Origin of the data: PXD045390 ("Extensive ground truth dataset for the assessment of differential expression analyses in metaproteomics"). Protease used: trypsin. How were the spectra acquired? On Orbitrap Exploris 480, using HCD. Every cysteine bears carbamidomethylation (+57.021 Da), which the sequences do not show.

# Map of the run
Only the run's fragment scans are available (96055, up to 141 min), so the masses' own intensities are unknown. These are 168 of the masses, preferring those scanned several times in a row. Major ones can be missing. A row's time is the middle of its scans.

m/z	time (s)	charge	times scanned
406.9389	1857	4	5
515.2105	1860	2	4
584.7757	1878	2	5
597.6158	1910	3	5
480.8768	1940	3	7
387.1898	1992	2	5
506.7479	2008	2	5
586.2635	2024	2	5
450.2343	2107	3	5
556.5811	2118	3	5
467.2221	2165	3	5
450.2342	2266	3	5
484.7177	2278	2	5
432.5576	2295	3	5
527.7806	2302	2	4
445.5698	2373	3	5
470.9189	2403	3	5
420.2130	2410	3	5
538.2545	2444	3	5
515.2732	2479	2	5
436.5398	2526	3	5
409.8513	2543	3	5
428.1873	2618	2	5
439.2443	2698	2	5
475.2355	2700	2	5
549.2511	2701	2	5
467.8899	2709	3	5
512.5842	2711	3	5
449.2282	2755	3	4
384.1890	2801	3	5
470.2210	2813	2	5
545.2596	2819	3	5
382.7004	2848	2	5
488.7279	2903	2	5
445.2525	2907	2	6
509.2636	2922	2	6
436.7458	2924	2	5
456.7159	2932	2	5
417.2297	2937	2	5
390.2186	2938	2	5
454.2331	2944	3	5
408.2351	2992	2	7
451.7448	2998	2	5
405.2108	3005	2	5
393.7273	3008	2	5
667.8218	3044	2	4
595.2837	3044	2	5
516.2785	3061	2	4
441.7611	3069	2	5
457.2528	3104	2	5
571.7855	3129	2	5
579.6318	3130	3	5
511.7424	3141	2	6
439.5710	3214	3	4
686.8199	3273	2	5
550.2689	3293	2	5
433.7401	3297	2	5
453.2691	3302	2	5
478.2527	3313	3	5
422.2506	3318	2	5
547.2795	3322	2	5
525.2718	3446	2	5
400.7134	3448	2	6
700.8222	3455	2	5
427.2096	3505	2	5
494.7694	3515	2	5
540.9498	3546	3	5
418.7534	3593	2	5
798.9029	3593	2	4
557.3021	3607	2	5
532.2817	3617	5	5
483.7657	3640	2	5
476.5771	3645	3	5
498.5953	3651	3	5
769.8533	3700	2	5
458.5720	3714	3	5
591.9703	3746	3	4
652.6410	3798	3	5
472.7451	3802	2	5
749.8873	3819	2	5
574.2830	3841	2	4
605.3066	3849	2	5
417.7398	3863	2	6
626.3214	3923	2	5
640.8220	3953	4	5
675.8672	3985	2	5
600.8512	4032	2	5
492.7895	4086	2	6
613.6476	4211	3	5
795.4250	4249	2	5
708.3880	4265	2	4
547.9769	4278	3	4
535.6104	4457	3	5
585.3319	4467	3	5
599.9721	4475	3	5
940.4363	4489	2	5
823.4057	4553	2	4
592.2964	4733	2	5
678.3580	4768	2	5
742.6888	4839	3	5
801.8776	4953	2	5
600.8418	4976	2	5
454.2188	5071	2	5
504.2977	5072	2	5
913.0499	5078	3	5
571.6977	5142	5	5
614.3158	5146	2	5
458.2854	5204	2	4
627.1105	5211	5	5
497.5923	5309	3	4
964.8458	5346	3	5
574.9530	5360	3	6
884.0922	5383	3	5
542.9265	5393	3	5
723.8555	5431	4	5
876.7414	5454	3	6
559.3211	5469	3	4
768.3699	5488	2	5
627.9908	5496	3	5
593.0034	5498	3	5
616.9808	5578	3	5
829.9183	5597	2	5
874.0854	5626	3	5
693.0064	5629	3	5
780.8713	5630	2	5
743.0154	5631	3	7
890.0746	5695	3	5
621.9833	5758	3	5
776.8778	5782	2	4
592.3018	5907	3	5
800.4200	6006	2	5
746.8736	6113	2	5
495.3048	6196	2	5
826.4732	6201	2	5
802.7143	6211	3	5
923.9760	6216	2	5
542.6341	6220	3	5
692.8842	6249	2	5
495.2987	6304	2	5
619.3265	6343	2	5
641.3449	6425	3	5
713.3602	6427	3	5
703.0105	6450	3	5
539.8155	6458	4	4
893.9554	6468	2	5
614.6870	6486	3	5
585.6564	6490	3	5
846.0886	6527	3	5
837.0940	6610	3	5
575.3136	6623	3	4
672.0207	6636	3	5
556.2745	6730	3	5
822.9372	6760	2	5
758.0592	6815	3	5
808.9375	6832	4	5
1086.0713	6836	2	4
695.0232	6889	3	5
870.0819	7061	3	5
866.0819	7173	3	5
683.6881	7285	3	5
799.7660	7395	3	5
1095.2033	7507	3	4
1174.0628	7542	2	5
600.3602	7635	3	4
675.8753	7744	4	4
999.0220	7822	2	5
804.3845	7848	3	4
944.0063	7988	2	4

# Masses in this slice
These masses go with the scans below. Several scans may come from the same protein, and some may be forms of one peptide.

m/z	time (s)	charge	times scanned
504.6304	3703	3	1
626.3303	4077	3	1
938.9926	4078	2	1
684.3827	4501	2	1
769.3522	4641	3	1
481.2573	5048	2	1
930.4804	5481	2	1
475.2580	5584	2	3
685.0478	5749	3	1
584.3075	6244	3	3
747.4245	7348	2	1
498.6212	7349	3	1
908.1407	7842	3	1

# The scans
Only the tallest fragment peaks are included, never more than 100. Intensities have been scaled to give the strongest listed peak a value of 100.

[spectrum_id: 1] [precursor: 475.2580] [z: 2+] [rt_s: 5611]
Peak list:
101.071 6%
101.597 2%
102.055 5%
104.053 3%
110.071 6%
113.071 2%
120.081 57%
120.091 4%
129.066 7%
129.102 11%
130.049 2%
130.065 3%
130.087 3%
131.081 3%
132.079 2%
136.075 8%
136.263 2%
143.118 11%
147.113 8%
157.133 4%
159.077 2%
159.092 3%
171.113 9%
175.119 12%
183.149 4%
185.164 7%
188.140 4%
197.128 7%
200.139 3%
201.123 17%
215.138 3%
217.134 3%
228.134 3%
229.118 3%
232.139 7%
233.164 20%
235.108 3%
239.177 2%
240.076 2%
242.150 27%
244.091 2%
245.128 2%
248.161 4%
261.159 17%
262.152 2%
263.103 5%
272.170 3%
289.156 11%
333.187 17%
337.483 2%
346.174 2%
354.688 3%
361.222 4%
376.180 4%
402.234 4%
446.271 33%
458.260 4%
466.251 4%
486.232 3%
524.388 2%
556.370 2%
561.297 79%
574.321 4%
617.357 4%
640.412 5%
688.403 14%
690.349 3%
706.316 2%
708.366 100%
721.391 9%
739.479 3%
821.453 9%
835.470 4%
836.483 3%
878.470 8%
Call: AGLFDLTGR 0.99
Protein: D-ribulokinase/ribitol kinase (pRL90117, Q1M8S5, Rhizobium johnstonii)
Peak identities:
101.071  a2
120.081  imm. F
129.066  b2
131.081  int(TG-28)
143.118  int(GL-28)
159.077  int(TG)
171.113  int(GL)
175.119  y1
197.128  int(LT-18)
201.123  int(DL-28)
215.138  int(LT)
229.118  int(DL)
232.139  y2
233.164  int(LF-28)
235.108  int(FD-28)
242.150  b3
261.159  int(LF)
263.103  int(FD)
333.187  y3
346.174  y6-17^2
354.688  y6^2
446.271  y4
466.251  precursor-18^2
486.232  b5-18
561.297  y5
690.349  y6-18
708.366  y6
821.453  y7
878.470  y8

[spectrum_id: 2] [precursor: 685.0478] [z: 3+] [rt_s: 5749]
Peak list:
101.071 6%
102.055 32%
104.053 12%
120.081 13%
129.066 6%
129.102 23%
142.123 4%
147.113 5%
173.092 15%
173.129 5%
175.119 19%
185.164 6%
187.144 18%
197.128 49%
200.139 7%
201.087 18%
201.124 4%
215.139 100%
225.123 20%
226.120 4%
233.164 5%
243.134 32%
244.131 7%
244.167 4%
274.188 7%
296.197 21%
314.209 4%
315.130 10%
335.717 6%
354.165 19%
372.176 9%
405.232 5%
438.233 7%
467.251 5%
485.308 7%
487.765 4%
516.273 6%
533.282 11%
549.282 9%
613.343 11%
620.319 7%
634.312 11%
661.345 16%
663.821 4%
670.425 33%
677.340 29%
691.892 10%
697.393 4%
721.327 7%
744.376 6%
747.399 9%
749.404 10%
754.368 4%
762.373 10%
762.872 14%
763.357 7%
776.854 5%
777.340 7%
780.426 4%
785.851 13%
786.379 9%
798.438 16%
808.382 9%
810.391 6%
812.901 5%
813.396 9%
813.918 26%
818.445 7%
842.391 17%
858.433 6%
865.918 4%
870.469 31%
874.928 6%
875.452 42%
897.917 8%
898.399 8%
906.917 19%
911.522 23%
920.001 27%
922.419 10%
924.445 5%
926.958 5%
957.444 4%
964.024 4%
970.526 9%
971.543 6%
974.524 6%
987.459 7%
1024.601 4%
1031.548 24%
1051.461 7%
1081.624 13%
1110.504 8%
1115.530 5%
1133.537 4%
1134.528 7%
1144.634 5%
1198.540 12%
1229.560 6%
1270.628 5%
Call: unknown
Part of the spectrum fits: EIELEDKFENMGAQM[Oxidation]VR/3 at m/z 685.66, with y1 175.119, b2 243.134, y2 274.188, b3 372.176, y4 549.282, y5 620.319, y6 677.340, y7 808.382, y8 922.419, y9 1051.461, b9 1133.537, y10 1198.540

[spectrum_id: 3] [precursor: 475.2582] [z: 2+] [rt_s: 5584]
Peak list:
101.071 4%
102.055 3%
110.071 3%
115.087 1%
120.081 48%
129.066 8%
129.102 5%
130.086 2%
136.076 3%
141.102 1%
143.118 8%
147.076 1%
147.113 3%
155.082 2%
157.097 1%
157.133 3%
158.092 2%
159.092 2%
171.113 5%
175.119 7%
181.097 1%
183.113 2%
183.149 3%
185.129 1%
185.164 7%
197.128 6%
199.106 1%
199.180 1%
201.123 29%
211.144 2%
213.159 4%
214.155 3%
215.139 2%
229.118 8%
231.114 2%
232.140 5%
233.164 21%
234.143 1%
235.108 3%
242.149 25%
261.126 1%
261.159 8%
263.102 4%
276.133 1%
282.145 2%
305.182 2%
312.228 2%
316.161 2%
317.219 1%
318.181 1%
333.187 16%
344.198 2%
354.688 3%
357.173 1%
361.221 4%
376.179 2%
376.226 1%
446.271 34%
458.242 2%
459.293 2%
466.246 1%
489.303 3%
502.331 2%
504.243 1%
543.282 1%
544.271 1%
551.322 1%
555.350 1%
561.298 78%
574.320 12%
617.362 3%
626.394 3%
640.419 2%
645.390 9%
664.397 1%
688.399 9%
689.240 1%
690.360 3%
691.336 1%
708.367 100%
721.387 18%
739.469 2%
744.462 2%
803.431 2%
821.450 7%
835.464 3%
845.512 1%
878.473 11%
The same precursor as scan 1 and at about the same time. Shared peaks include that scan's y2, y3, y4, y5, y6, y6^2, y7 and y8.
Call: AGLFDLTGR 0.99
Protein: D-ribulokinase/ribitol kinase (pRL90117, Q1M8S5, Rhizobium johnstonii)
Peak identities:
101.071  a2
120.081  imm. F
129.066  b2
143.118  int(GL-28)
158.092  y1-17
171.113  int(GL)
175.119  y1
197.128  int(LT-18)
201.123  int(DL-28)
214.155  a3
215.139  int(LT)
229.118  int(DL)
232.140  y2
233.164  int(LF-28)
235.108  int(FD-28)
242.149  b3
261.159  int(LF)
263.102  int(FD)
316.161  y3-17
318.181  int(GLF)
333.187  y3
354.688  y6^2
446.271  y4
504.243  b5
543.282  y5-18
544.271  y5-17
561.298  y5
690.360  y6-18
691.336  y6-17
708.367  y6
803.431  y7-18
821.450  y7
878.473  y8
Another precursor seems to contribute: VIVAPTTVGVLAASK/3 at m/z 475.96, with y1 147.113, b2 213.159, y2 234.143, y3 305.182, b3 312.228, y5 489.303, y7 645.390, y8 744.462, y9 845.512

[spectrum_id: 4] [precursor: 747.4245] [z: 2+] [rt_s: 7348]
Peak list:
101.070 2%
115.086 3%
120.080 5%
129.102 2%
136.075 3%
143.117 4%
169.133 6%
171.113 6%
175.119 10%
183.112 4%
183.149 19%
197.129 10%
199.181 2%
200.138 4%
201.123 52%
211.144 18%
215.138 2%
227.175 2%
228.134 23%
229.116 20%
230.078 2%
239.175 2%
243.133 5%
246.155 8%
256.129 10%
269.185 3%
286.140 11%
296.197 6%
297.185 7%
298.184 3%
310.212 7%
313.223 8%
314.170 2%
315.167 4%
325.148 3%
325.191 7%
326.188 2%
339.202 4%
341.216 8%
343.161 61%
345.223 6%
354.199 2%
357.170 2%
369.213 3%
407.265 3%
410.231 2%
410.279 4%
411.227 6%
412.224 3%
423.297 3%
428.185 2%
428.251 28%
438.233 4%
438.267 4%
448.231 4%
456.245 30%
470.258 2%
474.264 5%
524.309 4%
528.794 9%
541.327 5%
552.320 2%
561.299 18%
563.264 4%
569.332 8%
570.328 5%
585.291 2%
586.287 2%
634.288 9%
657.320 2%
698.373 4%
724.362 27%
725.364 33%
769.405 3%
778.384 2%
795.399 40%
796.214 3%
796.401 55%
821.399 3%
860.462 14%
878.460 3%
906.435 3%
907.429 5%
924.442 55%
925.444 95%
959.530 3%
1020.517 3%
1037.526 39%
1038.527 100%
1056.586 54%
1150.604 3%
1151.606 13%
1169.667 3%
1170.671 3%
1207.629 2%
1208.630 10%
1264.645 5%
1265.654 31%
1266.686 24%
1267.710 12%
Call: AGVPLPVLLADMAAR 0.90
Protein: D-ribulokinase/ribitol kinase (pRL90117, Q1M8S5, Rhizobium johnstonii)
Peak identities:
101.070  a2
175.119  y1
200.138  a3
228.134  b3
246.155  y2
325.191  b4
438.267  b5
448.231  y4
528.794  y10^2
563.264  y5
634.288  y6
860.462  y8
959.530  y9
1056.586  y10
1169.667  y11
1170.671  y11 isotope
Another precursor seems to contribute: DLGGLLEAYSEVAR/2 at m/z 746.89, with b2 229.116, b3 286.140, b4 343.161, y3 345.223, b5 456.245, y4 474.264, y5 561.299, b6 569.332, b7 698.373, y6 724.362, b8 769.405, y7 795.399, y8 924.442, y9 1037.526, y10 1150.604, y11 1207.629, y12 1264.645

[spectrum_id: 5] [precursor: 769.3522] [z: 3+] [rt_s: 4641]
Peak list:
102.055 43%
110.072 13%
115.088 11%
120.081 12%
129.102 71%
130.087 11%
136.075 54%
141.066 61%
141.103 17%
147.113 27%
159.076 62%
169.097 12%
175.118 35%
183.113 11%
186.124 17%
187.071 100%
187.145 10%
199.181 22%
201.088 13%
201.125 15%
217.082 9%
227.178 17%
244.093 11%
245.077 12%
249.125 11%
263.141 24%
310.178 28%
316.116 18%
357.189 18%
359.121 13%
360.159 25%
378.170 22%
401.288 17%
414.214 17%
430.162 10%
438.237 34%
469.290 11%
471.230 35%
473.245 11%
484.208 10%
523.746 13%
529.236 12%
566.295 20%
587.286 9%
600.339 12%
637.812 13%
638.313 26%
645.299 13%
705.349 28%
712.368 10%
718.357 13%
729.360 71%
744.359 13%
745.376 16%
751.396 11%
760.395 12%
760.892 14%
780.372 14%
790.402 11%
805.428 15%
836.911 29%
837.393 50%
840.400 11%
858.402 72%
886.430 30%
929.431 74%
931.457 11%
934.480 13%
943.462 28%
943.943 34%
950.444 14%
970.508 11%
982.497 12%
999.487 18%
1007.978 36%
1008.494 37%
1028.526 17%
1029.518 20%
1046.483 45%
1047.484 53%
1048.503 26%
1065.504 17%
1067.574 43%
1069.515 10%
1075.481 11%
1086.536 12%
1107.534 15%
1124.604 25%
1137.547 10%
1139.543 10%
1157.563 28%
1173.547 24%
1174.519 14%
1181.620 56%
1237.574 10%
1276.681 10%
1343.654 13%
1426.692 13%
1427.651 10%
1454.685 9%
Call: no reliable match

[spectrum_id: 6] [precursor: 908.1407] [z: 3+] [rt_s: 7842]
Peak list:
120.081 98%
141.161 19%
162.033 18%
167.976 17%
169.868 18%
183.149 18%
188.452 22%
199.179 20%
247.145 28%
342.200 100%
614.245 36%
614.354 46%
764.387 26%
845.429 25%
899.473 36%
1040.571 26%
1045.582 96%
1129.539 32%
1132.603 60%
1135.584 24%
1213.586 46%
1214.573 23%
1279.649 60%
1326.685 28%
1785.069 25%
Call: not identified

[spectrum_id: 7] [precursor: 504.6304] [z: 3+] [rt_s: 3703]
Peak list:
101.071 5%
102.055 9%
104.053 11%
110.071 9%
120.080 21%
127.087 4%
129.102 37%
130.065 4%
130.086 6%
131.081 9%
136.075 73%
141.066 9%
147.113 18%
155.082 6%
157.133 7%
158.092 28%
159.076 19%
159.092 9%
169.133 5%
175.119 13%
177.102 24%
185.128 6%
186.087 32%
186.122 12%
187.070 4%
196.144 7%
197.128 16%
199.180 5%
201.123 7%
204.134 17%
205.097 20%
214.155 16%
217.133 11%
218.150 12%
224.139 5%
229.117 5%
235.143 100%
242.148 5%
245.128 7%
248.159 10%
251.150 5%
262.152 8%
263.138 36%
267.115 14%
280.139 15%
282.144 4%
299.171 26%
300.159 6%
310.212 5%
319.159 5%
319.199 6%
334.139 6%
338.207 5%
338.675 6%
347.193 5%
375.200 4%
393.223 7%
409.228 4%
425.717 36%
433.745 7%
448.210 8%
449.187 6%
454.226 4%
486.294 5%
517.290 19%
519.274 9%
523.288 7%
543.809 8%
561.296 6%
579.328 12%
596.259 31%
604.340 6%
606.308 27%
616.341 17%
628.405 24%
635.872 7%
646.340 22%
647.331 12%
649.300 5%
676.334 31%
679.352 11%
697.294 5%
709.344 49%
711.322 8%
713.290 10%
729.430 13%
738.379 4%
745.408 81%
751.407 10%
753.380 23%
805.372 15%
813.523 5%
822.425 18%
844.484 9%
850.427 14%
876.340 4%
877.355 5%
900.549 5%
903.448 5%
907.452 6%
Call: QLLADASGKPVIATK 0.90
Protein: D-ribulokinase/ribitol kinase (pRL90117, Q1M8S5, Rhizobium johnstonii)
Peak identities:
101.071  a1
129.102  y1-18
130.086  y1-17
147.113  y1
214.155  a2
224.139  b2-18
242.148  b2
248.159  y2
319.199  y3
338.207  b3-17
433.745  b9-18^2
486.294  y10^2
523.288  b5-18
543.809  y11^2
579.328  y12^2
628.405  y6
635.872  y13^2
738.379  b8-18
813.523  y8
900.549  y9
Another precursor seems to contribute: TGPFSSIDGK/2 at m/z 504.75, with b2 159.076, y2 204.134, y3 319.159, y5 519.274, y6 606.308, y7 753.380, b8 805.372, y8 850.427, y9 907.452

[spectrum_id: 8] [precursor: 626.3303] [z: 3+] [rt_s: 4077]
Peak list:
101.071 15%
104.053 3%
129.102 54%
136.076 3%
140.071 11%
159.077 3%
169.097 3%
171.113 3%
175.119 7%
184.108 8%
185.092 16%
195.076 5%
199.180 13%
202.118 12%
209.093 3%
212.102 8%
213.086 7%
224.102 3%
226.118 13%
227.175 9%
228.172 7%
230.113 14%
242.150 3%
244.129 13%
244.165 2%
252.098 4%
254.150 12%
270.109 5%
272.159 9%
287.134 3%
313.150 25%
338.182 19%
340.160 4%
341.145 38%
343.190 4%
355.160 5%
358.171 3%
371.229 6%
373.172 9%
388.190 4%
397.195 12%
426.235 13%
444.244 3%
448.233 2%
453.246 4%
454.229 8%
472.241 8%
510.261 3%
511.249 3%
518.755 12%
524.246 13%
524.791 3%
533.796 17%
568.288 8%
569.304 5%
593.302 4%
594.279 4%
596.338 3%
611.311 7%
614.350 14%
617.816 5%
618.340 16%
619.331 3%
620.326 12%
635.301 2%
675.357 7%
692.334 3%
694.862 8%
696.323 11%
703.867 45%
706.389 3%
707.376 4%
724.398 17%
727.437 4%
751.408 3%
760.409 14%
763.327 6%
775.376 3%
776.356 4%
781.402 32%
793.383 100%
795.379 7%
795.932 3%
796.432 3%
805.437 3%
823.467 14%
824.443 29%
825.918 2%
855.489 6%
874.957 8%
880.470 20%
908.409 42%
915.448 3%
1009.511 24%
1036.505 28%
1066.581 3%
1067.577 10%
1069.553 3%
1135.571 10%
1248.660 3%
Call: QTGAIGTLVKDPATGEYR 0.99
Protein: Transmembrane protein (RL0942, Q1MKR5, Rhizobium johnstonii)
Peak identities:
101.071  a1
136.076  imm. Y
159.077  int(TG)
169.097  int(PA)
171.113  int(IG)
175.119  y1
202.118  a2
212.102  b2-18
213.086  b2-17
228.172  int(VK)
230.113  b2
242.150  int(GAI)
254.150  int(IGT-18)
270.109  b3-17
272.159  int(IGT)
287.134  b3
313.150  y5^2
338.182  y2
340.160  b4-18
341.145  b4-17
358.171  b4
371.229  int(GTLV)
388.190  y7-18^2
397.195  y7^2
453.246  b5-18
454.229  b5-17
510.261  b6-18
511.249  b6-17
518.755  y9^2
524.246  y4
533.796  b11-18^2
568.288  y10^2
611.311  b7-18
618.340  b13-17^2
620.326  precursor-18^3
675.357  y12^2
694.862  y13-18^2
696.323  y6
703.867  y13^2
724.398  b8-18
751.408  y14-18^2
760.409  y14^2
775.376  y7-18
776.356  y7-17
793.383  y7
795.932  y15^2
796.432  y15^2 isotope
823.467  b9-18
824.443  y16^2
874.957  y17^2
908.409  y8
1036.505  y9
1066.581  b11-18
1067.577  b11-17
1135.571  y10
1248.660  y11
Another precursor seems to contribute: DKEVYGICLR/2 at m/z 626.82, with b2 244.129, b3 373.172, y3 448.233, b4 472.241, b5 635.301, y6 781.402, y7 880.470, y8 1009.511

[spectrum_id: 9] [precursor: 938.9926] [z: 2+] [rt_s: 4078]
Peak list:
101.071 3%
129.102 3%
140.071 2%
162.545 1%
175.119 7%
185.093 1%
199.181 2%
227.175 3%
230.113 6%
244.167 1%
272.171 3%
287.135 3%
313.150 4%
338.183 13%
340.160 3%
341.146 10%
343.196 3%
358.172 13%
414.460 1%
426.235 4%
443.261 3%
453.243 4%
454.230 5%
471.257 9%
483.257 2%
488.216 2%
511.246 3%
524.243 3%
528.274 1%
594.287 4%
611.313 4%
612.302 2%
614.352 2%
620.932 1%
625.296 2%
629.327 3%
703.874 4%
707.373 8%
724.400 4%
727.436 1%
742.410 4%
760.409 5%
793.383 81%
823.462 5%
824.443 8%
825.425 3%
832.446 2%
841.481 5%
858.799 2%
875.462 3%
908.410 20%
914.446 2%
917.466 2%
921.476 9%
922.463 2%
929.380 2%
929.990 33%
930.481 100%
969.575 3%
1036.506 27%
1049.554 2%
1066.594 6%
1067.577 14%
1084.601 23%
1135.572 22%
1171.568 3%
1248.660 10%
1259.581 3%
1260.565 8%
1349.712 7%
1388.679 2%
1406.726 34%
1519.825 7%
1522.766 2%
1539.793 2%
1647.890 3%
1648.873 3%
The same neutral mass as scan 8, in a different charge state and at about the same time. Shared peaks include that scan's y7, y8, y9, y10, y11, y13^2, y14^2 and y16^2.
Call: QTGAIGTLVKDPATGEYR 0.99
Protein: Transmembrane protein (RL0942, Q1MKR5, Rhizobium johnstonii)
Peak identities:
101.071  a1
175.119  y1
230.113  b2
287.135  b3
338.183  y2
340.160  b4-18
341.146  b4-17
343.196  int(VKD)
358.172  b4
443.261  a5
453.243  b5-18
454.230  b5-17
471.257  b5
511.246  b6-17
524.243  y4
528.274  b6
611.313  b7-18
612.302  b7-17
625.296  y5
629.327  b7
703.874  y13^2
724.400  b8-18
742.410  b8
760.409  y14^2
793.383  y7
823.462  b9-18
824.443  y16^2
841.481  b9
908.410  y8
929.990  precursor-18^2
930.481  precursor-17^2
969.575  b10
1036.506  y9
1066.594  b11-18
1067.577  b11-17
1084.601  b11
1135.572  y10
1248.660  y11
1349.712  y12
1406.726  y13
1519.825  y14
1522.766  b16-17
1539.793  b16
1647.890  y16

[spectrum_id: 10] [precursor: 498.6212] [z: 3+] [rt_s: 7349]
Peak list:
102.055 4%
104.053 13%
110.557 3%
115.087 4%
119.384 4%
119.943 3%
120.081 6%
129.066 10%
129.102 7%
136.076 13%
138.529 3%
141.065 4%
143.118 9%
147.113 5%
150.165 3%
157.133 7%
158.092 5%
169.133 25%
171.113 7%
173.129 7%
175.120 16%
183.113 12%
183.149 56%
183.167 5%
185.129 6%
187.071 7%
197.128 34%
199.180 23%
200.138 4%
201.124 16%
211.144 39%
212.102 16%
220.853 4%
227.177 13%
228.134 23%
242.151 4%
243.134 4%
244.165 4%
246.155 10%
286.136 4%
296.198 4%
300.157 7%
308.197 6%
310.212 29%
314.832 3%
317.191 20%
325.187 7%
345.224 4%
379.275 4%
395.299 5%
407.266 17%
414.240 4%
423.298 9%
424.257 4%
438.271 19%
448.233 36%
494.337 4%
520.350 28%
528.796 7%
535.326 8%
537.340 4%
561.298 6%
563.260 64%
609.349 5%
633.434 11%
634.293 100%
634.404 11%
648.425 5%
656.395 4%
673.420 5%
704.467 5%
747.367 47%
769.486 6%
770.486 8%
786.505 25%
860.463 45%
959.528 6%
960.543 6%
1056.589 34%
The same neutral mass as scan 4, in a different charge state and at about the same time. Recurring here: that scan's y2, y4, y5, y6, y8, y9, y10 and y10^2.
Call: AGVPLPVLLADMAAR 0.99
Protein: D-ribulokinase/ribitol kinase (pRL90117, Q1M8S5, Rhizobium johnstonii)
Peak identities:
104.053  imm. M
129.066  b2
157.133  int(LA-28)
158.092  y1-17
169.133  int(VP-28)
175.120  y1
183.149  int(PL-28)
185.129  int(LA)
187.071  int(AD)
197.128  int(VP)
199.180  int(LL-28)
200.138  a3
211.144  int(PL)
227.177  int(LL)
228.134  b3
246.155  y2
300.157  int(LAD)
308.197  int(PLP)
310.212  int(VPL)
317.191  y3
325.187  b4
407.266  int(VPLP)
423.298  int(LPVL)
438.271  b5
448.233  y4
494.337  int(PVLLA)
520.350  int(PLPVL)
528.796  y10^2
535.326  b6
563.260  y5
633.434  int(PLPVLL)
634.293  y6
860.463  y8
959.528  y9
1056.589  y10

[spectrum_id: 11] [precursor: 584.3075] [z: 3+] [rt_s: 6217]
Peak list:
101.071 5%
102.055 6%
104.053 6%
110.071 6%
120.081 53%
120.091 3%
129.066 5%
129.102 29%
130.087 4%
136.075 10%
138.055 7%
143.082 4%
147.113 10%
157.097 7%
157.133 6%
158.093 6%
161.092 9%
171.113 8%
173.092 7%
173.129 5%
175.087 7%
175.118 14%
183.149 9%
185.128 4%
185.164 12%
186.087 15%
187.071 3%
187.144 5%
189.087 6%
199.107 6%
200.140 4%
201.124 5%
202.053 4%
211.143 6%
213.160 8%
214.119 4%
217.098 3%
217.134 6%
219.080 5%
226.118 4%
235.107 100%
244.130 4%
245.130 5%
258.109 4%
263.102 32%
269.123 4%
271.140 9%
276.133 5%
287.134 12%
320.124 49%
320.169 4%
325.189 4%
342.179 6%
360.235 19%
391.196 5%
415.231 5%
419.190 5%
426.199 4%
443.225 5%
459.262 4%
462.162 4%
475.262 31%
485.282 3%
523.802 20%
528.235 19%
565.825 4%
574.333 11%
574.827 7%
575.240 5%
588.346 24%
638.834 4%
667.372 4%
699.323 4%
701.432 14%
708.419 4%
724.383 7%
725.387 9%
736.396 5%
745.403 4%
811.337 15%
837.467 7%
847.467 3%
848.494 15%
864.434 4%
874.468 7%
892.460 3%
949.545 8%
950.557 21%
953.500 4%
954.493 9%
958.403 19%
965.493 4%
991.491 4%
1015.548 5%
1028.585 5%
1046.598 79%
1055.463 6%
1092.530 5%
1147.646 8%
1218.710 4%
Call: no confident match

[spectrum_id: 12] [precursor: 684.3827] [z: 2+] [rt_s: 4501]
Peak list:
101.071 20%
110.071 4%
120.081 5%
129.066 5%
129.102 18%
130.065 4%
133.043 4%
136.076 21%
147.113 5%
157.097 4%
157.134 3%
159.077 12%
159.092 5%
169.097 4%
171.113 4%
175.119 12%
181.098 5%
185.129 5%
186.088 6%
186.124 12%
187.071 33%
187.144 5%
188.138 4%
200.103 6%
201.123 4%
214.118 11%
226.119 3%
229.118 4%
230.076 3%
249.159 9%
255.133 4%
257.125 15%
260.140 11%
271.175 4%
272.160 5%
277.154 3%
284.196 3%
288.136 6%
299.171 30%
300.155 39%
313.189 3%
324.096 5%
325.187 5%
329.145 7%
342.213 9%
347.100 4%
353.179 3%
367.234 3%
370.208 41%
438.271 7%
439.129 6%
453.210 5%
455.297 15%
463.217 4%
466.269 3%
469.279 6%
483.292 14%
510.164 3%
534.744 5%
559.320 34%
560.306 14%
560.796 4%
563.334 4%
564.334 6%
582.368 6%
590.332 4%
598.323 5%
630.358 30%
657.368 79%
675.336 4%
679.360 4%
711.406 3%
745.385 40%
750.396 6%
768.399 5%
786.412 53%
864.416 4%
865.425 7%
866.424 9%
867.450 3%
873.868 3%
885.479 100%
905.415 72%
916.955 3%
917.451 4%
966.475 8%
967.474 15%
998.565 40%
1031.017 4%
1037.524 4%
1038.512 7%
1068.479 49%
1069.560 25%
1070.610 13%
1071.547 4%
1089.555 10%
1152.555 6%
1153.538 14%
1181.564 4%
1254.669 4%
Call: IGQAIVEPGSALGR 0.99
Protein: D-ribulokinase/ribitol kinase (pRL90117, Q1M8S5, Rhizobium johnstonii)
Peak identities:
101.071  imm. Q
171.113  b2
175.119  y1
257.125  int(GQA)
271.175  a3
272.160  int(SAL)
284.196  int(AIV)
299.171  b3
313.189  int(QAI)
342.213  a4
353.179  b4-17
370.208  b4
455.297  a5
466.269  b5-17
483.292  b5
582.368  b6
590.332  y12-18^2
657.368  y7
711.406  b7
768.399  y8-18
786.412  y8
885.479  y9
998.565  y10
1254.669  y13
Another precursor seems to contribute: DALYCDAPSSLR/2 at m/z 684.32, with b2 187.071, b3 300.155, b4 463.217, y5 559.320, y6 630.358, y7 745.385, y8 905.415, y9 1068.479, y10 1181.564

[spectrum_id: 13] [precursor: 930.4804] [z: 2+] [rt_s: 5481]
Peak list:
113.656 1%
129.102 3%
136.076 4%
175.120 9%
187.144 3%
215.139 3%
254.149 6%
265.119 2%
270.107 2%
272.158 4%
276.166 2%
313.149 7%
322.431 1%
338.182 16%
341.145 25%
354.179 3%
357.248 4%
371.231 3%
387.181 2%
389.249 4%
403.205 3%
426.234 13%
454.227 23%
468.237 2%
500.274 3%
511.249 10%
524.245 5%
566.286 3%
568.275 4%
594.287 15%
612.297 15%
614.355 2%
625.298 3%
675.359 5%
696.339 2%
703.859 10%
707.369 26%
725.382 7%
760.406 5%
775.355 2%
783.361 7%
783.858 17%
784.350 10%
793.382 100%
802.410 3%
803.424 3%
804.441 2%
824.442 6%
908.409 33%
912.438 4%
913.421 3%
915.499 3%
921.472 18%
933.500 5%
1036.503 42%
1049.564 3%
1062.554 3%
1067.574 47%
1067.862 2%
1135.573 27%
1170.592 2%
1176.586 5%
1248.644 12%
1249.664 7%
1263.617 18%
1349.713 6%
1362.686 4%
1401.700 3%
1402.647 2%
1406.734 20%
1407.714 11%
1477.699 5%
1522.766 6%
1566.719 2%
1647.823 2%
Relative to scan 8, the neutral mass is about 17.02 Da lighter. The peaks in common include scan 8's y7, y8, y9, y10, y11, y12^2, y13^2 and y14^2. Moved by the same mass: scan 8's b3 to 270.107, b4 to 341.145.
Call: [Gln->pyro-Glu]-QTGAIGTLVKDPATGEYR 0.99
Protein: Transmembrane protein (RL0942, Q1MKR5, Rhizobium johnstonii)
Peak identities:
136.076  imm. Y
175.120  y1
270.107  b3
313.149  a4
338.182  y2
341.145  b4
371.231  int(GTLV)
426.234  a5
454.227  b5
511.249  b6
524.245  y4
594.287  b7-18
612.297  b7
625.298  y5
675.359  y12^2
696.339  y6
703.859  y13^2
707.369  b8-18
725.382  b8
760.406  y14^2
793.382  y7
824.442  b9
908.409  y8
921.472  precursor-18^2
1036.503  y9
1049.564  b11-18
1067.574  b11
1135.573  y10
1248.644  y11
1349.713  y12
1406.734  y13
1522.766  b16
Another precursor seems to contribute: LTGLDVSNEESNTILTR/2 at m/z 931.48, with b2 215.139, b3 272.158, y2 276.166, y3 389.249, b5 500.274, y8 933.500, y10 1176.586, y11 1263.617, y12 1362.686, y15 1647.823

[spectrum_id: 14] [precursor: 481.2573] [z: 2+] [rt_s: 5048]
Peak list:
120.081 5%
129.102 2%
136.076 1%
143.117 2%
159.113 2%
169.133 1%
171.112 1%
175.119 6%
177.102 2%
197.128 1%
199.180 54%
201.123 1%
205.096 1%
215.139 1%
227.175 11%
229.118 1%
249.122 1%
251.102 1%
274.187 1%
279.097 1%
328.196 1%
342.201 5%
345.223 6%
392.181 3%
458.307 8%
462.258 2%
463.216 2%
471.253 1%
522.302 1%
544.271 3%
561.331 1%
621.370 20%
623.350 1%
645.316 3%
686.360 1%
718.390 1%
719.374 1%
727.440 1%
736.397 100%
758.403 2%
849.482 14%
Call: KDMELAVR 0.80
Peak identities:
175.119  y1
274.187  y2
328.196  y3-17
345.223  y3
458.307  y4
718.390  y6

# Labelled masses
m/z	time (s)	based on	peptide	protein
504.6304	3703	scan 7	QLLADASGKPVIATK	D-ribulokinase/ribitol kinase (Q1M8S5)
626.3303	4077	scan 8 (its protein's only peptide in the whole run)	QTGAIGTLVKDPATGEYR	Transmembrane protein (Q1MKR5) (rests on one peptide)
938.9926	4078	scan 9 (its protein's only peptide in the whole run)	QTGAIGTLVKDPATGEYR	Transmembrane protein (Q1MKR5) (rests on one peptide)
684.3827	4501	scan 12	IGQAIVEPGSALGR	D-ribulokinase/ribitol kinase (Q1M8S5)
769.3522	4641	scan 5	not assigned	-
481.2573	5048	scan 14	KDMELAVR (uncertain)	-
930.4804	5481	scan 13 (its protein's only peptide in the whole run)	[Gln->pyro-Glu]-QTGAIGTLVKDPATGEYR	Transmembrane protein (Q1MKR5) (rests on one peptide)
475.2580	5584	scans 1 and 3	AGLFDLTGR	D-ribulokinase/ribitol kinase (Q1M8S5)
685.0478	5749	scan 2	not assigned	-
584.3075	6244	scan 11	not assigned	-
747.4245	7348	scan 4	AGVPLPVLLADMAAR	D-ribulokinase/ribitol kinase (Q1M8S5)
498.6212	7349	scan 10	AGVPLPVLLADMAAR	D-ribulokinase/ribitol kinase (Q1M8S5)
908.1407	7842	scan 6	not assigned	-

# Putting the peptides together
- Scans 1, 3, 4, 7, 10 and 12: 4 peptides of D-ribulokinase/ribitol kinase (pRL90117, Q1M8S5, Rhizobium johnstonii). These scans cover residues 27-35, 228-241, 353-367 and 462-476 of its 545 residues.